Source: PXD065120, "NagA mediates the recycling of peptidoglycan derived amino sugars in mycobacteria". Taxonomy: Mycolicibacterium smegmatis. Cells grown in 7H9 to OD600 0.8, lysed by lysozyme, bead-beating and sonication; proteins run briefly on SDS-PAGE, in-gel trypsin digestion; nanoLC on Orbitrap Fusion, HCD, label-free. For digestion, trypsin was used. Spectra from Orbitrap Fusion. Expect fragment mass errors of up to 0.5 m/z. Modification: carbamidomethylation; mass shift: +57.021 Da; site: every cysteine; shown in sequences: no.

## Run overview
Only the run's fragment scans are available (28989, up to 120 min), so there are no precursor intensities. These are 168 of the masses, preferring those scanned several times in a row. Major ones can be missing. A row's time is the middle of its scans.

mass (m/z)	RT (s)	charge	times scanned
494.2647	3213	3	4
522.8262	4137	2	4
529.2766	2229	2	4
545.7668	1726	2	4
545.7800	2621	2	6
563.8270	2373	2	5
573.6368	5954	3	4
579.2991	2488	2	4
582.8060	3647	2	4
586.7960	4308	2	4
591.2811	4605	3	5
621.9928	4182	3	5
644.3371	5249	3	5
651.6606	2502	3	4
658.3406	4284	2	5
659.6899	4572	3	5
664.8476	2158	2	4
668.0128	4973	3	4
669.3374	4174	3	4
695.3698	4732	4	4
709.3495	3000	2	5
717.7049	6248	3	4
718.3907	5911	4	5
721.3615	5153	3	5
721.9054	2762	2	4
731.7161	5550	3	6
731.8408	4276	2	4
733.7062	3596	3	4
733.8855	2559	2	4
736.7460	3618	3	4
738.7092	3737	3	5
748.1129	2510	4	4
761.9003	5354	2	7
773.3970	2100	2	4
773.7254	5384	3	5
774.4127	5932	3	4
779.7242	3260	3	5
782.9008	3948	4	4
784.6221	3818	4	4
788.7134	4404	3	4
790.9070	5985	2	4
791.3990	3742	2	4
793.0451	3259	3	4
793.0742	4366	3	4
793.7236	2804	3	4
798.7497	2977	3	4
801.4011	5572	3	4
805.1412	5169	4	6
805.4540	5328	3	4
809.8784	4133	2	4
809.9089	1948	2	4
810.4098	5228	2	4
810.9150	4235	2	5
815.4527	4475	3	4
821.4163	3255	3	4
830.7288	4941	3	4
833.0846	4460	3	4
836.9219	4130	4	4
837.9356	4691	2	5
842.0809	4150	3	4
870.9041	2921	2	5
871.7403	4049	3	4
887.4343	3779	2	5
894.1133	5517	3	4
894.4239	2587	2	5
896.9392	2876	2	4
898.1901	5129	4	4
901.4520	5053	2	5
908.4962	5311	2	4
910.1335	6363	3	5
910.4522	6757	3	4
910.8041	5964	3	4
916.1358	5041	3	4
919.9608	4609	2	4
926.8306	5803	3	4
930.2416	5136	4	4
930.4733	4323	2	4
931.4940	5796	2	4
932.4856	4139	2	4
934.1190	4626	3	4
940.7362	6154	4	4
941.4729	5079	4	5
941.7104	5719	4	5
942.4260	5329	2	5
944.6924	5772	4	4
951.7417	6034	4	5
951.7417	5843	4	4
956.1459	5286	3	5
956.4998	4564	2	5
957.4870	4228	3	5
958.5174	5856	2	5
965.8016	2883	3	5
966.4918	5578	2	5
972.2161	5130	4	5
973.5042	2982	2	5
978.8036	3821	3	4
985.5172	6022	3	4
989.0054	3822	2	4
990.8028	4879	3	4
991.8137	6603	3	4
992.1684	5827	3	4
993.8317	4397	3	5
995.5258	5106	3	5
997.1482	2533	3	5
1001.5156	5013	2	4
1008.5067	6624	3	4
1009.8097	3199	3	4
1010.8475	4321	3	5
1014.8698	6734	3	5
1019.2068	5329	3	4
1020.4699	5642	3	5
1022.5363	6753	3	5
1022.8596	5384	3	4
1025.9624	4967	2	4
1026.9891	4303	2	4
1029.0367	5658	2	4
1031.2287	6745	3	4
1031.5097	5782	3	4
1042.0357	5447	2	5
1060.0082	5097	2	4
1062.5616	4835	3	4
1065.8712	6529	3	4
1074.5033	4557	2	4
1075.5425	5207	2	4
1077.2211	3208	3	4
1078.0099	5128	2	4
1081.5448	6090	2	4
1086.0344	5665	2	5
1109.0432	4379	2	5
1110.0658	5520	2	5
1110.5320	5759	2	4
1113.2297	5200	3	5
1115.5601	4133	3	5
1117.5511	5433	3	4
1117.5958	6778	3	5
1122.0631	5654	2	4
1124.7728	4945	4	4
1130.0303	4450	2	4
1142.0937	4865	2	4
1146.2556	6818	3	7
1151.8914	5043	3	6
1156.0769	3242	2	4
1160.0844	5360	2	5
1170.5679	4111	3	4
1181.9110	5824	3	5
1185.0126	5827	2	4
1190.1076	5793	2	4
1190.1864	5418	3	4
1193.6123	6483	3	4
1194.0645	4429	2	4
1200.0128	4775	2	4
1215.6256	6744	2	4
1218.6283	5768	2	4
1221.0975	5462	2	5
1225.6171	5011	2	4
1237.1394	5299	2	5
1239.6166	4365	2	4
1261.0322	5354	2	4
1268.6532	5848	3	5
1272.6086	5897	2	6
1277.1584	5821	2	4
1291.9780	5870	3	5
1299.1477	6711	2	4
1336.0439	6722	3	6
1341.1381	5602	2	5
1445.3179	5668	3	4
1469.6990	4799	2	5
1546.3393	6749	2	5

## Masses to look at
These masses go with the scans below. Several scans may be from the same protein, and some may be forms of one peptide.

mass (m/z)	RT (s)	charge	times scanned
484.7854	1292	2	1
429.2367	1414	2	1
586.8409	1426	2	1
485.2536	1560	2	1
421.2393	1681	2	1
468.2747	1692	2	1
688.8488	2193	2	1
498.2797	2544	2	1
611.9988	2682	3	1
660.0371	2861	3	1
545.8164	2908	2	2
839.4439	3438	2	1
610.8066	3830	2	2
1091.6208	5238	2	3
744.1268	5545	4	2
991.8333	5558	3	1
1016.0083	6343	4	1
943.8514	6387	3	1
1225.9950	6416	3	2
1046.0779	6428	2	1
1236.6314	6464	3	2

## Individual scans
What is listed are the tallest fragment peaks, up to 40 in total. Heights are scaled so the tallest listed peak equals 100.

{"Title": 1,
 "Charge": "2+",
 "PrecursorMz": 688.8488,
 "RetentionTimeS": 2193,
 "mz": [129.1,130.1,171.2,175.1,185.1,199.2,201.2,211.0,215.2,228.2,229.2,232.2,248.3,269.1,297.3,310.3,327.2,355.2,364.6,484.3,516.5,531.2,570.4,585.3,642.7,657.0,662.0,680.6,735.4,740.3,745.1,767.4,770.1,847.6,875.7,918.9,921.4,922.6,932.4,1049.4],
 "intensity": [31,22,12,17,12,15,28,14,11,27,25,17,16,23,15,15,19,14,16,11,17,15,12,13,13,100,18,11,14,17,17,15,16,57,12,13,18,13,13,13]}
Annotation:
mz,ion
129.1,y1-H2O
201.2,a2
248.3,y2
310.3,b3-H2O
516.5,y10-H2O^2 or y5-NH3
735.4,y7
740.3,b7-NH3
921.4,y9
1049.4,y10
Candidate sequences:
1) EVVQSVDSGLDTK 0.99

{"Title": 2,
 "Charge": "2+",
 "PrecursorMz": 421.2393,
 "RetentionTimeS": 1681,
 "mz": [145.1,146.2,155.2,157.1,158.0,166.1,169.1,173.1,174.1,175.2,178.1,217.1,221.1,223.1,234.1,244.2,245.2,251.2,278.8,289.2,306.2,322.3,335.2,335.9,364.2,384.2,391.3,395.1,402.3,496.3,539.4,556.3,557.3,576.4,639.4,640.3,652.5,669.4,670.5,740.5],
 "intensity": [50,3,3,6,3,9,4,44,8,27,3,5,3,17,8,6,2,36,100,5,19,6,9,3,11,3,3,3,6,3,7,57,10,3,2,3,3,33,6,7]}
Annotation:
mz,ion
145.1,a2
155.2,b2-H2O
157.1,y1-H2O
173.1,b2
175.2,y1
278.8,y4^2
289.2,y2-NH3
306.2,y2
335.2,y5^2
402.3,y3-NH3
539.4,y4-NH3
556.3,y4
557.3,y4 13C
639.4,a6
652.5,y5-NH3
669.4,y5
670.5,y5 13C
740.5,y6
Candidate sequences:
1) TALHLMR 0.99

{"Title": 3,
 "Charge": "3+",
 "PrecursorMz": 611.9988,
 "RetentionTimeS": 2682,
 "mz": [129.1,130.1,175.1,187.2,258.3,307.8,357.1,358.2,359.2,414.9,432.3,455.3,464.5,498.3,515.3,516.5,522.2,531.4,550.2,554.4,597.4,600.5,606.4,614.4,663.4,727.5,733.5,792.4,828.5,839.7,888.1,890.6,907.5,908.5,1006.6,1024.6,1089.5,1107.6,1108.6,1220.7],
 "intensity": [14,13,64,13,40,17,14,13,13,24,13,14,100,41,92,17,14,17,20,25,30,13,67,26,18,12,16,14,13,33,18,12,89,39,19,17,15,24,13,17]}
Annotation:
mz,ion
129.1,a1
175.1,y1
258.3,b2
307.8,y5^2
414.9,y7^2
455.3,y8-H2O^2
464.5,y8^2
515.3,y4
516.5,y4 13C
522.2,y9^2 or a4
550.2,b4
597.4,y5-NH3
614.4,y5
663.4,b5
727.5,y6
792.4,b6
828.5,y7
839.7,y14^2
907.5,b7
908.5,b7 13C
1006.6,b8
1089.5,b9-H2O
1107.6,b9
1108.6,b9 13C
1220.7,b10
Candidate sequences:
1) RTYELEDVTIVPSRR 0.99

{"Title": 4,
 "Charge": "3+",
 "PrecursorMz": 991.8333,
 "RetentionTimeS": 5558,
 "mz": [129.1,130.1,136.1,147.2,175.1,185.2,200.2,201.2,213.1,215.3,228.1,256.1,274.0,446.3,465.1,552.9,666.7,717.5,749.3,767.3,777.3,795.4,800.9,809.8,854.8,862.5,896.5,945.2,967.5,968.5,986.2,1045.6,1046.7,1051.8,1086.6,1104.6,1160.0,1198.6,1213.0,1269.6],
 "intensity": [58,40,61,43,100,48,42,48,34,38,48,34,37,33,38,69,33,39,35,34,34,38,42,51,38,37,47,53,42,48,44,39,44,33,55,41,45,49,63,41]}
Annotation:
mz,ion
136.1,imm(Y)
175.1,y1
201.2,y3^2
256.1,b3-H2O
274.0,b3
552.9,y9^2
795.4,y6
896.5,y7
945.2,y16^2
967.5,y8
1104.6,y9
1198.6,b11
1213.0,y21^2
1269.6,y22^2
Candidate sequences:
1) DGTYLADHVIIDEAQDLHATHWALLR 0.90

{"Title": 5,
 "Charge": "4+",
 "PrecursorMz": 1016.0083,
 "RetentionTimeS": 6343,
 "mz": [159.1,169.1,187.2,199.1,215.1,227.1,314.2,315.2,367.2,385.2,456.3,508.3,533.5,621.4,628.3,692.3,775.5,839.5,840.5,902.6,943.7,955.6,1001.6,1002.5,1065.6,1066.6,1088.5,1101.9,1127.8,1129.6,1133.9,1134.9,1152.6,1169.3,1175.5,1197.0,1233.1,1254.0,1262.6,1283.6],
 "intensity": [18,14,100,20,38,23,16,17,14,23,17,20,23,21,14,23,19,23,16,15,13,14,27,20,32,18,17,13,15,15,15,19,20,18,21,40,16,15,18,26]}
Annotation:
mz,ion
159.1,imm(W)
187.2,a2
215.1,b2
385.2,b4-H2O
456.3,b5-H2O
508.3,y4
533.5,y9^2
621.4,y5
692.3,y6
839.5,y7
840.5,y7 13C
943.7,y17^2
1065.6,y9
1066.6,y9 13C
1088.5,b19^2
1133.9,y21^2
1134.9,y30^3
1152.6,y10
1197.0,y31^3
Candidate sequences:
1) DVSTAWQLDAYRFEIPVIAHPTDALVSPEFAIEM[+15.9949]GR 0.90

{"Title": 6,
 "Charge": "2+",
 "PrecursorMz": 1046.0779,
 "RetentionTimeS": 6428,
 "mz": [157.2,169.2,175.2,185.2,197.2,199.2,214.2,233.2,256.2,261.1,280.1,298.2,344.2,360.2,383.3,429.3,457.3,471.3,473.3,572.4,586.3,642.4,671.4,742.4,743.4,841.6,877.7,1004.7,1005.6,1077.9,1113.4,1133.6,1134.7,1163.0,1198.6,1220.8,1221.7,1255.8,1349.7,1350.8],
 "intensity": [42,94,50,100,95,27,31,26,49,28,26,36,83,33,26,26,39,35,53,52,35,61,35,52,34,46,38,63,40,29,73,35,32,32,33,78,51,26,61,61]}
Annotation:
mz,ion
157.2,a2
175.2,y1
185.2,b2
360.2,y3
383.3,b4
473.3,y4
572.4,y5
671.4,y6
742.4,y7 or b7
841.6,y8
1004.7,y9
1005.6,y9 13C
1133.6,y10
1220.8,y11
1221.7,y11 13C
1349.7,y12
1350.8,y12 13C
Candidate sequences:
1) LATPVFLESEYVAVVLANR 0.99

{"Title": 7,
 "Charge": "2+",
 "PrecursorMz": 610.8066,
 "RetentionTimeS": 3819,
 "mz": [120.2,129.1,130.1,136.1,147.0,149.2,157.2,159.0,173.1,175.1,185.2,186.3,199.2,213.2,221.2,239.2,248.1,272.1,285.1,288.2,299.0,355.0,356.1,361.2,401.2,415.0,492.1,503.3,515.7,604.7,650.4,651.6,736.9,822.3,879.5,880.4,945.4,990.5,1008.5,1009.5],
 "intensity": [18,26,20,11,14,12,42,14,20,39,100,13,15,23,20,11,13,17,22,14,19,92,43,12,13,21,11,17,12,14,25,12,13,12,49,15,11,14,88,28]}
Annotation:
mz,ion
120.2,imm(F)
157.2,y1-H2O
175.1,y1
185.2,a2
213.2,b2
361.2,y2
503.3,y4
650.4,y5
651.6,y5 13C
822.3,y7
879.5,y8
880.4,y8 13C
990.5,y9-H2O
1008.5,y9
1009.5,y9 13C
Candidate sequences:
1) VIEGGDFAAWR 0.99

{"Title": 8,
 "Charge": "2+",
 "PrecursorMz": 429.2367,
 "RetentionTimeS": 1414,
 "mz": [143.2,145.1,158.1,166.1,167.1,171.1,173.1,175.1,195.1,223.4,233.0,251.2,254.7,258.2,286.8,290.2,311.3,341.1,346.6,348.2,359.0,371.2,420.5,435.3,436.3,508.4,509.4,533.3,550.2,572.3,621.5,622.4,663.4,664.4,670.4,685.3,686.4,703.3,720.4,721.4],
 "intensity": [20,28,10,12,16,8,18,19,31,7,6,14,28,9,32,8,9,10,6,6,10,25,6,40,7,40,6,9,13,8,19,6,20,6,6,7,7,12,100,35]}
Against scan 2, the neutral mass is about 15.99 Da heavier. Recurring here: scan 2's b2 and y1. Moved by the same mass, divided by the ion's charge: that scan's y4 to 572.3, y4^2 to 286.8, y5 to 685.3.
Annotation:
mz,ion
145.1,a2
158.1,y1-NH3
173.1,b2
175.1,y1
258.2,a3
286.8,y4^2
435.3,y3
436.3,y3 13C
572.3,y4
685.3,y5
Candidate sequences:
1) TALHLM[+15.9949]R 0.98

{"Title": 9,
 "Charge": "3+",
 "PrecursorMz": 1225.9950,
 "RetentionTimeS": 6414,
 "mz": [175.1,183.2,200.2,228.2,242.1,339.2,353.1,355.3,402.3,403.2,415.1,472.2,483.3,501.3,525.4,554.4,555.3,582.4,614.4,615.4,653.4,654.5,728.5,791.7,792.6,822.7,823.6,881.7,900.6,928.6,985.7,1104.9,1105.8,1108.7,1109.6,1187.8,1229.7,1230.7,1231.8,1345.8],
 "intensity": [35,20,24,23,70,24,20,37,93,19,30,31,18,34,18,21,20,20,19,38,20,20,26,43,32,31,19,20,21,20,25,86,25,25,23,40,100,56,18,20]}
Annotation:
mz,ion
175.1,y1
242.1,b3
355.3,b4
402.3,y4
403.2,y4 13C
483.3,b5
501.3,y5
554.4,a6
582.4,b6
614.4,y6
615.4,y12^2
653.4,b7
728.5,y7
822.7,y16^2
881.7,b17^2
928.6,y9
985.7,y10
1108.7,b11
1187.8,b12-H2O
1229.7,y12
1230.7,y12 13C
Candidate sequences:
1) GALLQVALGERPSLEQVLTGPSDDPFGSLNLVGGLR 0.90

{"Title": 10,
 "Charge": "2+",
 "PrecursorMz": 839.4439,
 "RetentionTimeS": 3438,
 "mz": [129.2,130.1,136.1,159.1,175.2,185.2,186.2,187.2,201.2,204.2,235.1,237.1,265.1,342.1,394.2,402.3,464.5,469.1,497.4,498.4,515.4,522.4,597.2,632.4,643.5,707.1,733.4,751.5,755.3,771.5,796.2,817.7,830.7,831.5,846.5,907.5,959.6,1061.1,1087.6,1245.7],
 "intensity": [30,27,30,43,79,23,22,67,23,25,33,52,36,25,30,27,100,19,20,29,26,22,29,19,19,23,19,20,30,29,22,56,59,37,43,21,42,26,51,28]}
Compared with scan 3, this peptide measures about 156.10 Da lighter. Shared peaks include that scan's y1, y4 and y8^2. Moved by the same mass: that scan's b4 to 394.2 (b3 here), b7 to 751.5 (b6 here).
Annotation:
mz,ion
136.1,imm(Y)
175.2,y1
237.1,a2
265.1,b2
394.2,b3
464.5,y8^2
497.4,y4-H2O
498.4,y4-NH3
515.4,y4
733.4,b6-H2O
751.5,b6
830.7,precursor-H2O^2
Candidate sequences:
1) TYELEDVTIVPSRR 0.90

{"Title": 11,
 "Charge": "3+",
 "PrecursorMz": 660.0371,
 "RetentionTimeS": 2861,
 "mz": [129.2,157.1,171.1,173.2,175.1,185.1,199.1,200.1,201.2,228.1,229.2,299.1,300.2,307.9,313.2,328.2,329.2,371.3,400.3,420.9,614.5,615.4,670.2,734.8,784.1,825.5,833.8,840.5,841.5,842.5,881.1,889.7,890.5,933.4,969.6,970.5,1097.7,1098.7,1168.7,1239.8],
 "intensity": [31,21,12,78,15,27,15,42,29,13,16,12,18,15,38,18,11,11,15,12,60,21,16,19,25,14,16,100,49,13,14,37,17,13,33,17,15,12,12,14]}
Annotation:
mz,ion
175.1,y1
185.1,b2
307.9,y6^2
313.2,b3
420.9,y8^2
614.5,y6
615.4,y6 13C
670.2,y13^2
734.8,y14^2
784.1,y15^2
833.8,y16^2
840.5,y8
841.5,y8 13C
933.4,y18^2
969.6,y9
970.5,y9 13C
1097.7,y10
1098.7,y10 13C
1168.7,y11
1239.8,y12
Candidate sequences:
1) IAQVVEVAAKEPEPSAAIR 0.99

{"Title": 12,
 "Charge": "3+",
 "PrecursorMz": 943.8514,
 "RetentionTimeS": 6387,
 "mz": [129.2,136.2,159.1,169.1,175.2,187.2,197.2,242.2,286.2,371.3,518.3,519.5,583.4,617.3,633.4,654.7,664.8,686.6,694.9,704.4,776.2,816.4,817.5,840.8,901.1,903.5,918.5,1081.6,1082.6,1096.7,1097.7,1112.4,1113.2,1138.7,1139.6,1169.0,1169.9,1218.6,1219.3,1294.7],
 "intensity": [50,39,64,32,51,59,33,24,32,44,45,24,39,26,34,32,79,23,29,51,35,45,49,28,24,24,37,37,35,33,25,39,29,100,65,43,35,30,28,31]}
Annotation:
mz,ion
136.2,imm(Y)
159.1,a2
169.1,b2-H2O
175.2,y1
187.2,b2
286.2,b3
518.3,y4
633.4,y5
704.4,y6
816.4,y23^3
817.5,y7
918.5,y8
1081.6,y9
1138.7,y10
1139.6,y10 13C
1294.7,y12
Candidate sequences:
1) SVVPPSPKPVLSYLAGVGYTLADLTER 0.90

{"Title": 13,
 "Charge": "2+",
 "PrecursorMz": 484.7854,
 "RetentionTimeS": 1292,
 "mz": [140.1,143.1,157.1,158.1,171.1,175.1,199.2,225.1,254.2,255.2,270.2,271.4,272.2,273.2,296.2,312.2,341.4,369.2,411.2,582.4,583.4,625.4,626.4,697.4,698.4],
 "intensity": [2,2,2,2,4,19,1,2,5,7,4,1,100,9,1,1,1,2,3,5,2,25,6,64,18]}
Annotation:
mz,ion
143.1,a2
158.1,y1-NH3
171.1,b2
175.1,y1
254.2,y2-H2O
255.2,y2-NH3
270.2,b3
272.2,y2
582.4,b6
697.4,b7
698.4,b7 13C
Candidate sequences:
1) VAVVGRDPR 0.90
2) RIEAAGVPR 0.05

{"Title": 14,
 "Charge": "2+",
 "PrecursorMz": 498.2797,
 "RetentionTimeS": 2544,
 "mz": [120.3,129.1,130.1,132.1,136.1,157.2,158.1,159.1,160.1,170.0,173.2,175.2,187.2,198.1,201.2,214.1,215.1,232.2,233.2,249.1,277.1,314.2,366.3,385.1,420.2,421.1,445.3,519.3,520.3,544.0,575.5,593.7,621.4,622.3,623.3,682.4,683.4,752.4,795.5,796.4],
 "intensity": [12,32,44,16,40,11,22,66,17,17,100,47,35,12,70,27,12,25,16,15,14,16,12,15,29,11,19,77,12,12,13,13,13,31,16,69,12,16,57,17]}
Annotation:
mz,ion
136.1,imm(Y)
157.2,y1-H2O
173.2,a2
175.2,y1
201.2,b2
314.2,b3
420.2,y4
421.1,y4 13C
519.3,y5
520.3,y5 13C
682.4,y6
683.4,y6 13C
795.5,y7
796.4,y7 13C
Candidate sequences:
1) SLLYVASSR 0.99

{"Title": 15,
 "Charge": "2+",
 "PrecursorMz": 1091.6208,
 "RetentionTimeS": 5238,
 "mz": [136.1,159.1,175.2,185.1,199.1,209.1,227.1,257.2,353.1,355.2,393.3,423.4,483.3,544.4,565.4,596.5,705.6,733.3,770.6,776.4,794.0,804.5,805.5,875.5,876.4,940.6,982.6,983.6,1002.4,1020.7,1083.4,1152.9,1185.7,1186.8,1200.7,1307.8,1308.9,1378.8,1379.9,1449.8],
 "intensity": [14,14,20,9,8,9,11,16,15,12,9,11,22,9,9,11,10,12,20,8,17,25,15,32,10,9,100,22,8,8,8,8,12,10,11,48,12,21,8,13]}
Annotation:
mz,ion
175.2,y1
199.1,a2
209.1,b2-H2O
227.1,b2
355.2,b3
483.3,b4
544.4,y6
596.5,b5
733.3,b6
770.6,y8
776.4,a7
794.0,y16^2
804.5,b7
805.5,b7 13C
875.5,b8
876.4,b8 13C
982.6,y10
983.6,y10 13C
1200.7,b11
1307.8,y13
1308.9,y13 13C
1378.8,y14
1379.9,y14 13C
1449.8,y15
Candidate sequences:
1) LLQQLHAAPLDPDLLGAAVAR 0.99

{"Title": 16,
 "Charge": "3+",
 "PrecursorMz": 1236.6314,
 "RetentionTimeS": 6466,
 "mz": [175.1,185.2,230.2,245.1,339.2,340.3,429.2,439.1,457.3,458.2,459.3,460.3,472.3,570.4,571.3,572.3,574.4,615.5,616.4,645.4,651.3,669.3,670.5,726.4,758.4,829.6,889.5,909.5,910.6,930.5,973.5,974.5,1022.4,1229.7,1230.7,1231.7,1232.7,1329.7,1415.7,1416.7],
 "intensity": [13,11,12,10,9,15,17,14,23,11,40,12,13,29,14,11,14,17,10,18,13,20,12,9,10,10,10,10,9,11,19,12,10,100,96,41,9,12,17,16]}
Annotation:
mz,ion
175.1,y1
230.2,b3
340.3,b5-H2O
429.2,a6
457.3,b6
459.3,y5
460.3,y5 13C
570.4,b7
571.3,b7 13C
574.4,y6
615.5,y13^2
645.4,y7
669.3,b8
726.4,b9
758.4,y8
829.6,y9
889.5,b10
930.5,y10
1229.7,y13
1230.7,y13 13C
1415.7,y15
1416.7,y15 13C
Candidate sequences:
1) TGAAGVIVGYGSTSGVTTSDEVLGISVPMATAIADAAAAR 0.90

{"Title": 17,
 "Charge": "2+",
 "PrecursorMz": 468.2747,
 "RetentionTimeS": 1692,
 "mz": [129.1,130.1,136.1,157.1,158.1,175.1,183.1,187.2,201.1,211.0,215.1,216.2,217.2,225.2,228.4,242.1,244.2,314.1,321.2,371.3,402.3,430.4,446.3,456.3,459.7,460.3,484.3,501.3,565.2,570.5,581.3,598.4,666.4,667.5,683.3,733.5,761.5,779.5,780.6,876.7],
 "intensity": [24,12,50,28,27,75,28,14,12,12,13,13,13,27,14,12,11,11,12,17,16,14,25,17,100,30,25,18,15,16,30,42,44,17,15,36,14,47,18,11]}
Annotation:
mz,ion
129.1,a1
136.1,imm(Y)
157.1,y1-H2O
175.1,y1
321.2,y2-NH3
371.3,b3
459.7,precursor-H2O^2
484.3,b4
565.2,y4
570.5,a5
581.3,b5-NH3
598.4,b5
666.4,y5
667.5,y5 13C
761.5,b6
779.5,y6
780.6,y6 13C
Candidate sequences:
1) RLTLNYR 0.99

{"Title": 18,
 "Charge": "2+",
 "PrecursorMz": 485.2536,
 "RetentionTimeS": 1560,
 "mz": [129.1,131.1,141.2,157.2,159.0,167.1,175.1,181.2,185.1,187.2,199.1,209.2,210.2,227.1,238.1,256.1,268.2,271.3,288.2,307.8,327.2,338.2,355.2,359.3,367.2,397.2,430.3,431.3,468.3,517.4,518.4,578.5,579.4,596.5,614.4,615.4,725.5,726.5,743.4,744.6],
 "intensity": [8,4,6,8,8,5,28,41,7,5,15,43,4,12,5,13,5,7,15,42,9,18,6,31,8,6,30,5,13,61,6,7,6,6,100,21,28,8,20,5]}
Relative to scan 11, this peptide measures about 1008.60 Da lighter. Recurring here: that scan's y1, y6 and y6^2.
Annotation:
mz,ion
157.2,y1-H2O
175.1,y1
199.1,a2
209.2,b2-H2O
227.1,b2
271.3,y2-NH3
288.2,y2
307.8,y6^2
338.2,b3-H2O
359.3,y3
430.3,y4
431.3,y4 13C
517.4,y5
518.4,y5 13C
614.4,y6
615.4,y6 13C
725.5,y7-H2O
743.4,y7
744.6,y7 13C
Candidate sequences:
1) EPEPSAAIR 0.99

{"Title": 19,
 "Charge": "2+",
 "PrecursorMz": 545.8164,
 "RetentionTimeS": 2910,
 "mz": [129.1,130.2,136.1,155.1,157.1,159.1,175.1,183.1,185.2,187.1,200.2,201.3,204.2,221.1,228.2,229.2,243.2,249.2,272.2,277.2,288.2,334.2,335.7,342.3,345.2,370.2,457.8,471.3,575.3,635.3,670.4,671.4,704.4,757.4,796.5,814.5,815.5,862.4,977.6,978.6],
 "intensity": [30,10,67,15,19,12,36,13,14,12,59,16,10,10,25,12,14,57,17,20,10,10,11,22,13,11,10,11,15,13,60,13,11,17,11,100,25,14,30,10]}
Annotation:
mz,ion
136.1,imm(Y)
157.1,y1-H2O
175.1,y1
249.2,a2
277.2,b2
334.2,b3
335.7,y6^2
670.4,y6
671.4,y6 13C
757.4,y7
796.5,y8-H2O
814.5,y8
815.5,y8 13C
977.6,y9
978.6,y9 13C
Candidate sequences:
1) IYGSPVVLSR 0.99

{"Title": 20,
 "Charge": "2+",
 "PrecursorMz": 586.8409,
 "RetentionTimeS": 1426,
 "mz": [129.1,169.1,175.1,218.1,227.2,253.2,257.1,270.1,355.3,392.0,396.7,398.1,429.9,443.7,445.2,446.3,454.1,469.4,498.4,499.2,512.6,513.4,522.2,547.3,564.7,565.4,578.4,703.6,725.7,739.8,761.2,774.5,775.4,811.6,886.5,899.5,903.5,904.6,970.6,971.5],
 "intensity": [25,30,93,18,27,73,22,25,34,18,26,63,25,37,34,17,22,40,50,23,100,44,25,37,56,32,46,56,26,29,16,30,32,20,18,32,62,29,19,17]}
Annotation:
mz,ion
175.1,y1
253.2,b2-NH3
257.1,y2-NH3
270.1,b2
446.3,y4
547.3,y5
703.6,y7
774.5,y8
886.5,y9-NH3
899.5,b9
903.5,y9
904.6,y9 13C
970.6,a10
Candidate sequences:
1) IREAGVTTAVR 0.99

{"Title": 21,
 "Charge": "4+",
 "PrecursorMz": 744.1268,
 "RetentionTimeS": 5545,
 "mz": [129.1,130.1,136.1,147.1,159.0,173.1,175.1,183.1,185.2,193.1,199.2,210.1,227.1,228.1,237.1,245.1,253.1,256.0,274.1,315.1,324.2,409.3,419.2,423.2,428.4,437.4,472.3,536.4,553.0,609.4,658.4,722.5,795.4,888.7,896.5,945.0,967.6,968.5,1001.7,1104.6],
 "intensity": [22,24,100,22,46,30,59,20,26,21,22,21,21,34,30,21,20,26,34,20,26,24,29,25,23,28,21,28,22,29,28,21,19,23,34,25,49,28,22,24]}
The same neutral mass as scan 4, at another charge and at about the same time. Shared peaks include that scan's b3, y1, y6, y7, y8, y9, y9^2 and y16^2.
Annotation:
mz,ion
136.1,imm(Y)
159.0,imm(W)
173.1,b2
175.1,y1
256.0,b3-H2O
274.1,b3
419.2,b4-H2O
437.4,b8^2
472.3,y4
553.0,y9^2
609.4,y10^2
658.4,y5
795.4,y6
888.7,y15^2
896.5,y7
945.0,y16^2
967.6,y8
968.5,y8 13C
1001.7,y17^2
1104.6,y9
Candidate sequences:
1) DGTYLADHVIIDEAQDLHATHWALLR 0.99

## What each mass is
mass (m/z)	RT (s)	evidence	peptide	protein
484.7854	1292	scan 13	VAVVGRDPR	glmM
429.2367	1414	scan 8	TALHLM[+15.9949]R	MSMEG_1603
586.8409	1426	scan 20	IREAGVTTAVR	MSMEG_1603
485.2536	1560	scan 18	EPEPSAAIR	MSMEG_1603
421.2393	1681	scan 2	TALHLMR	MSMEG_1603
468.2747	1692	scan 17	RLTLNYR	DNA 3'-5' helicase (A0QRV8)
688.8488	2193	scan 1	EVVQSVDSGLDTK	DNA 3'-5' helicase (A0QRV8)
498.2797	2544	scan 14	SLLYVASSR	DNA 3'-5' helicase (A0QRV8)
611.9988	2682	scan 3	RTYELEDVTIVPSRR	MSMEG_1603
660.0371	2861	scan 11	IAQVVEVAAKEPEPSAAIR	MSMEG_1603
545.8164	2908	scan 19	IYGSPVVLSR	DNA 3'-5' helicase (A0QRV8)
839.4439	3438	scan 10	TYELEDVTIVPSRR	MSMEG_1603
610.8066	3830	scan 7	VIEGGDFAAWR	DNA 3'-5' helicase (A0QRV8)
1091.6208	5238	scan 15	LLQQLHAAPLDPDLLGAAVAR	MSMEG_1603
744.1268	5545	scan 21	DGTYLADHVIIDEAQDLHATHWALLR	DNA 3'-5' helicase (A0QRV8)
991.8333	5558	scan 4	DGTYLADHVIIDEAQDLHATHWALLR	DNA 3'-5' helicase (A0QRV8)
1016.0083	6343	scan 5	DVSTAWQLDAYRFEIPVIAHPTDALVSPEFAIEM[+15.9949]GR	MSMEG_1603
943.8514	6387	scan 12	SVVPPSPKPVLSYLAGVGYTLADLTER	DNA 3'-5' helicase (A0QRV8)
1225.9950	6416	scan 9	GALLQVALGERPSLEQVLTGPSDDPFGSLNLVGGLR	MSMEG_1603
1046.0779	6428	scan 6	LATPVFLESEYVAVVLANR	DNA 3'-5' helicase (A0QRV8)
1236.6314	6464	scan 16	TGAAGVIVGYGSTSGVTTSDEVLGISVPMATAIADAAAAR	MSMEG_1603

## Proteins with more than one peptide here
- Scans 1, 4, 6, 7, 12, 14, 17, 19 and 21: 8 peptides of DNA 3'-5' helicase (MSMEG_1255, A0QRV8). These scans cover residues 124-150, 243-253, 384-415, 479-504, 524-533, 544-550 and 709-717 of its 737 residues.
- Scans 2, 3, 5, 8, 9, 10, 11, 15, 16, 18 and 20: 10 peptides of Uncharacterized oxidoreductase MSMEG_1603/MSMEI_1564 (MSMEG_1603, A0QSU4). These scans cover residues 12-26, 32-67, 90-140, 203-249 and 317-352 of its 375 residues.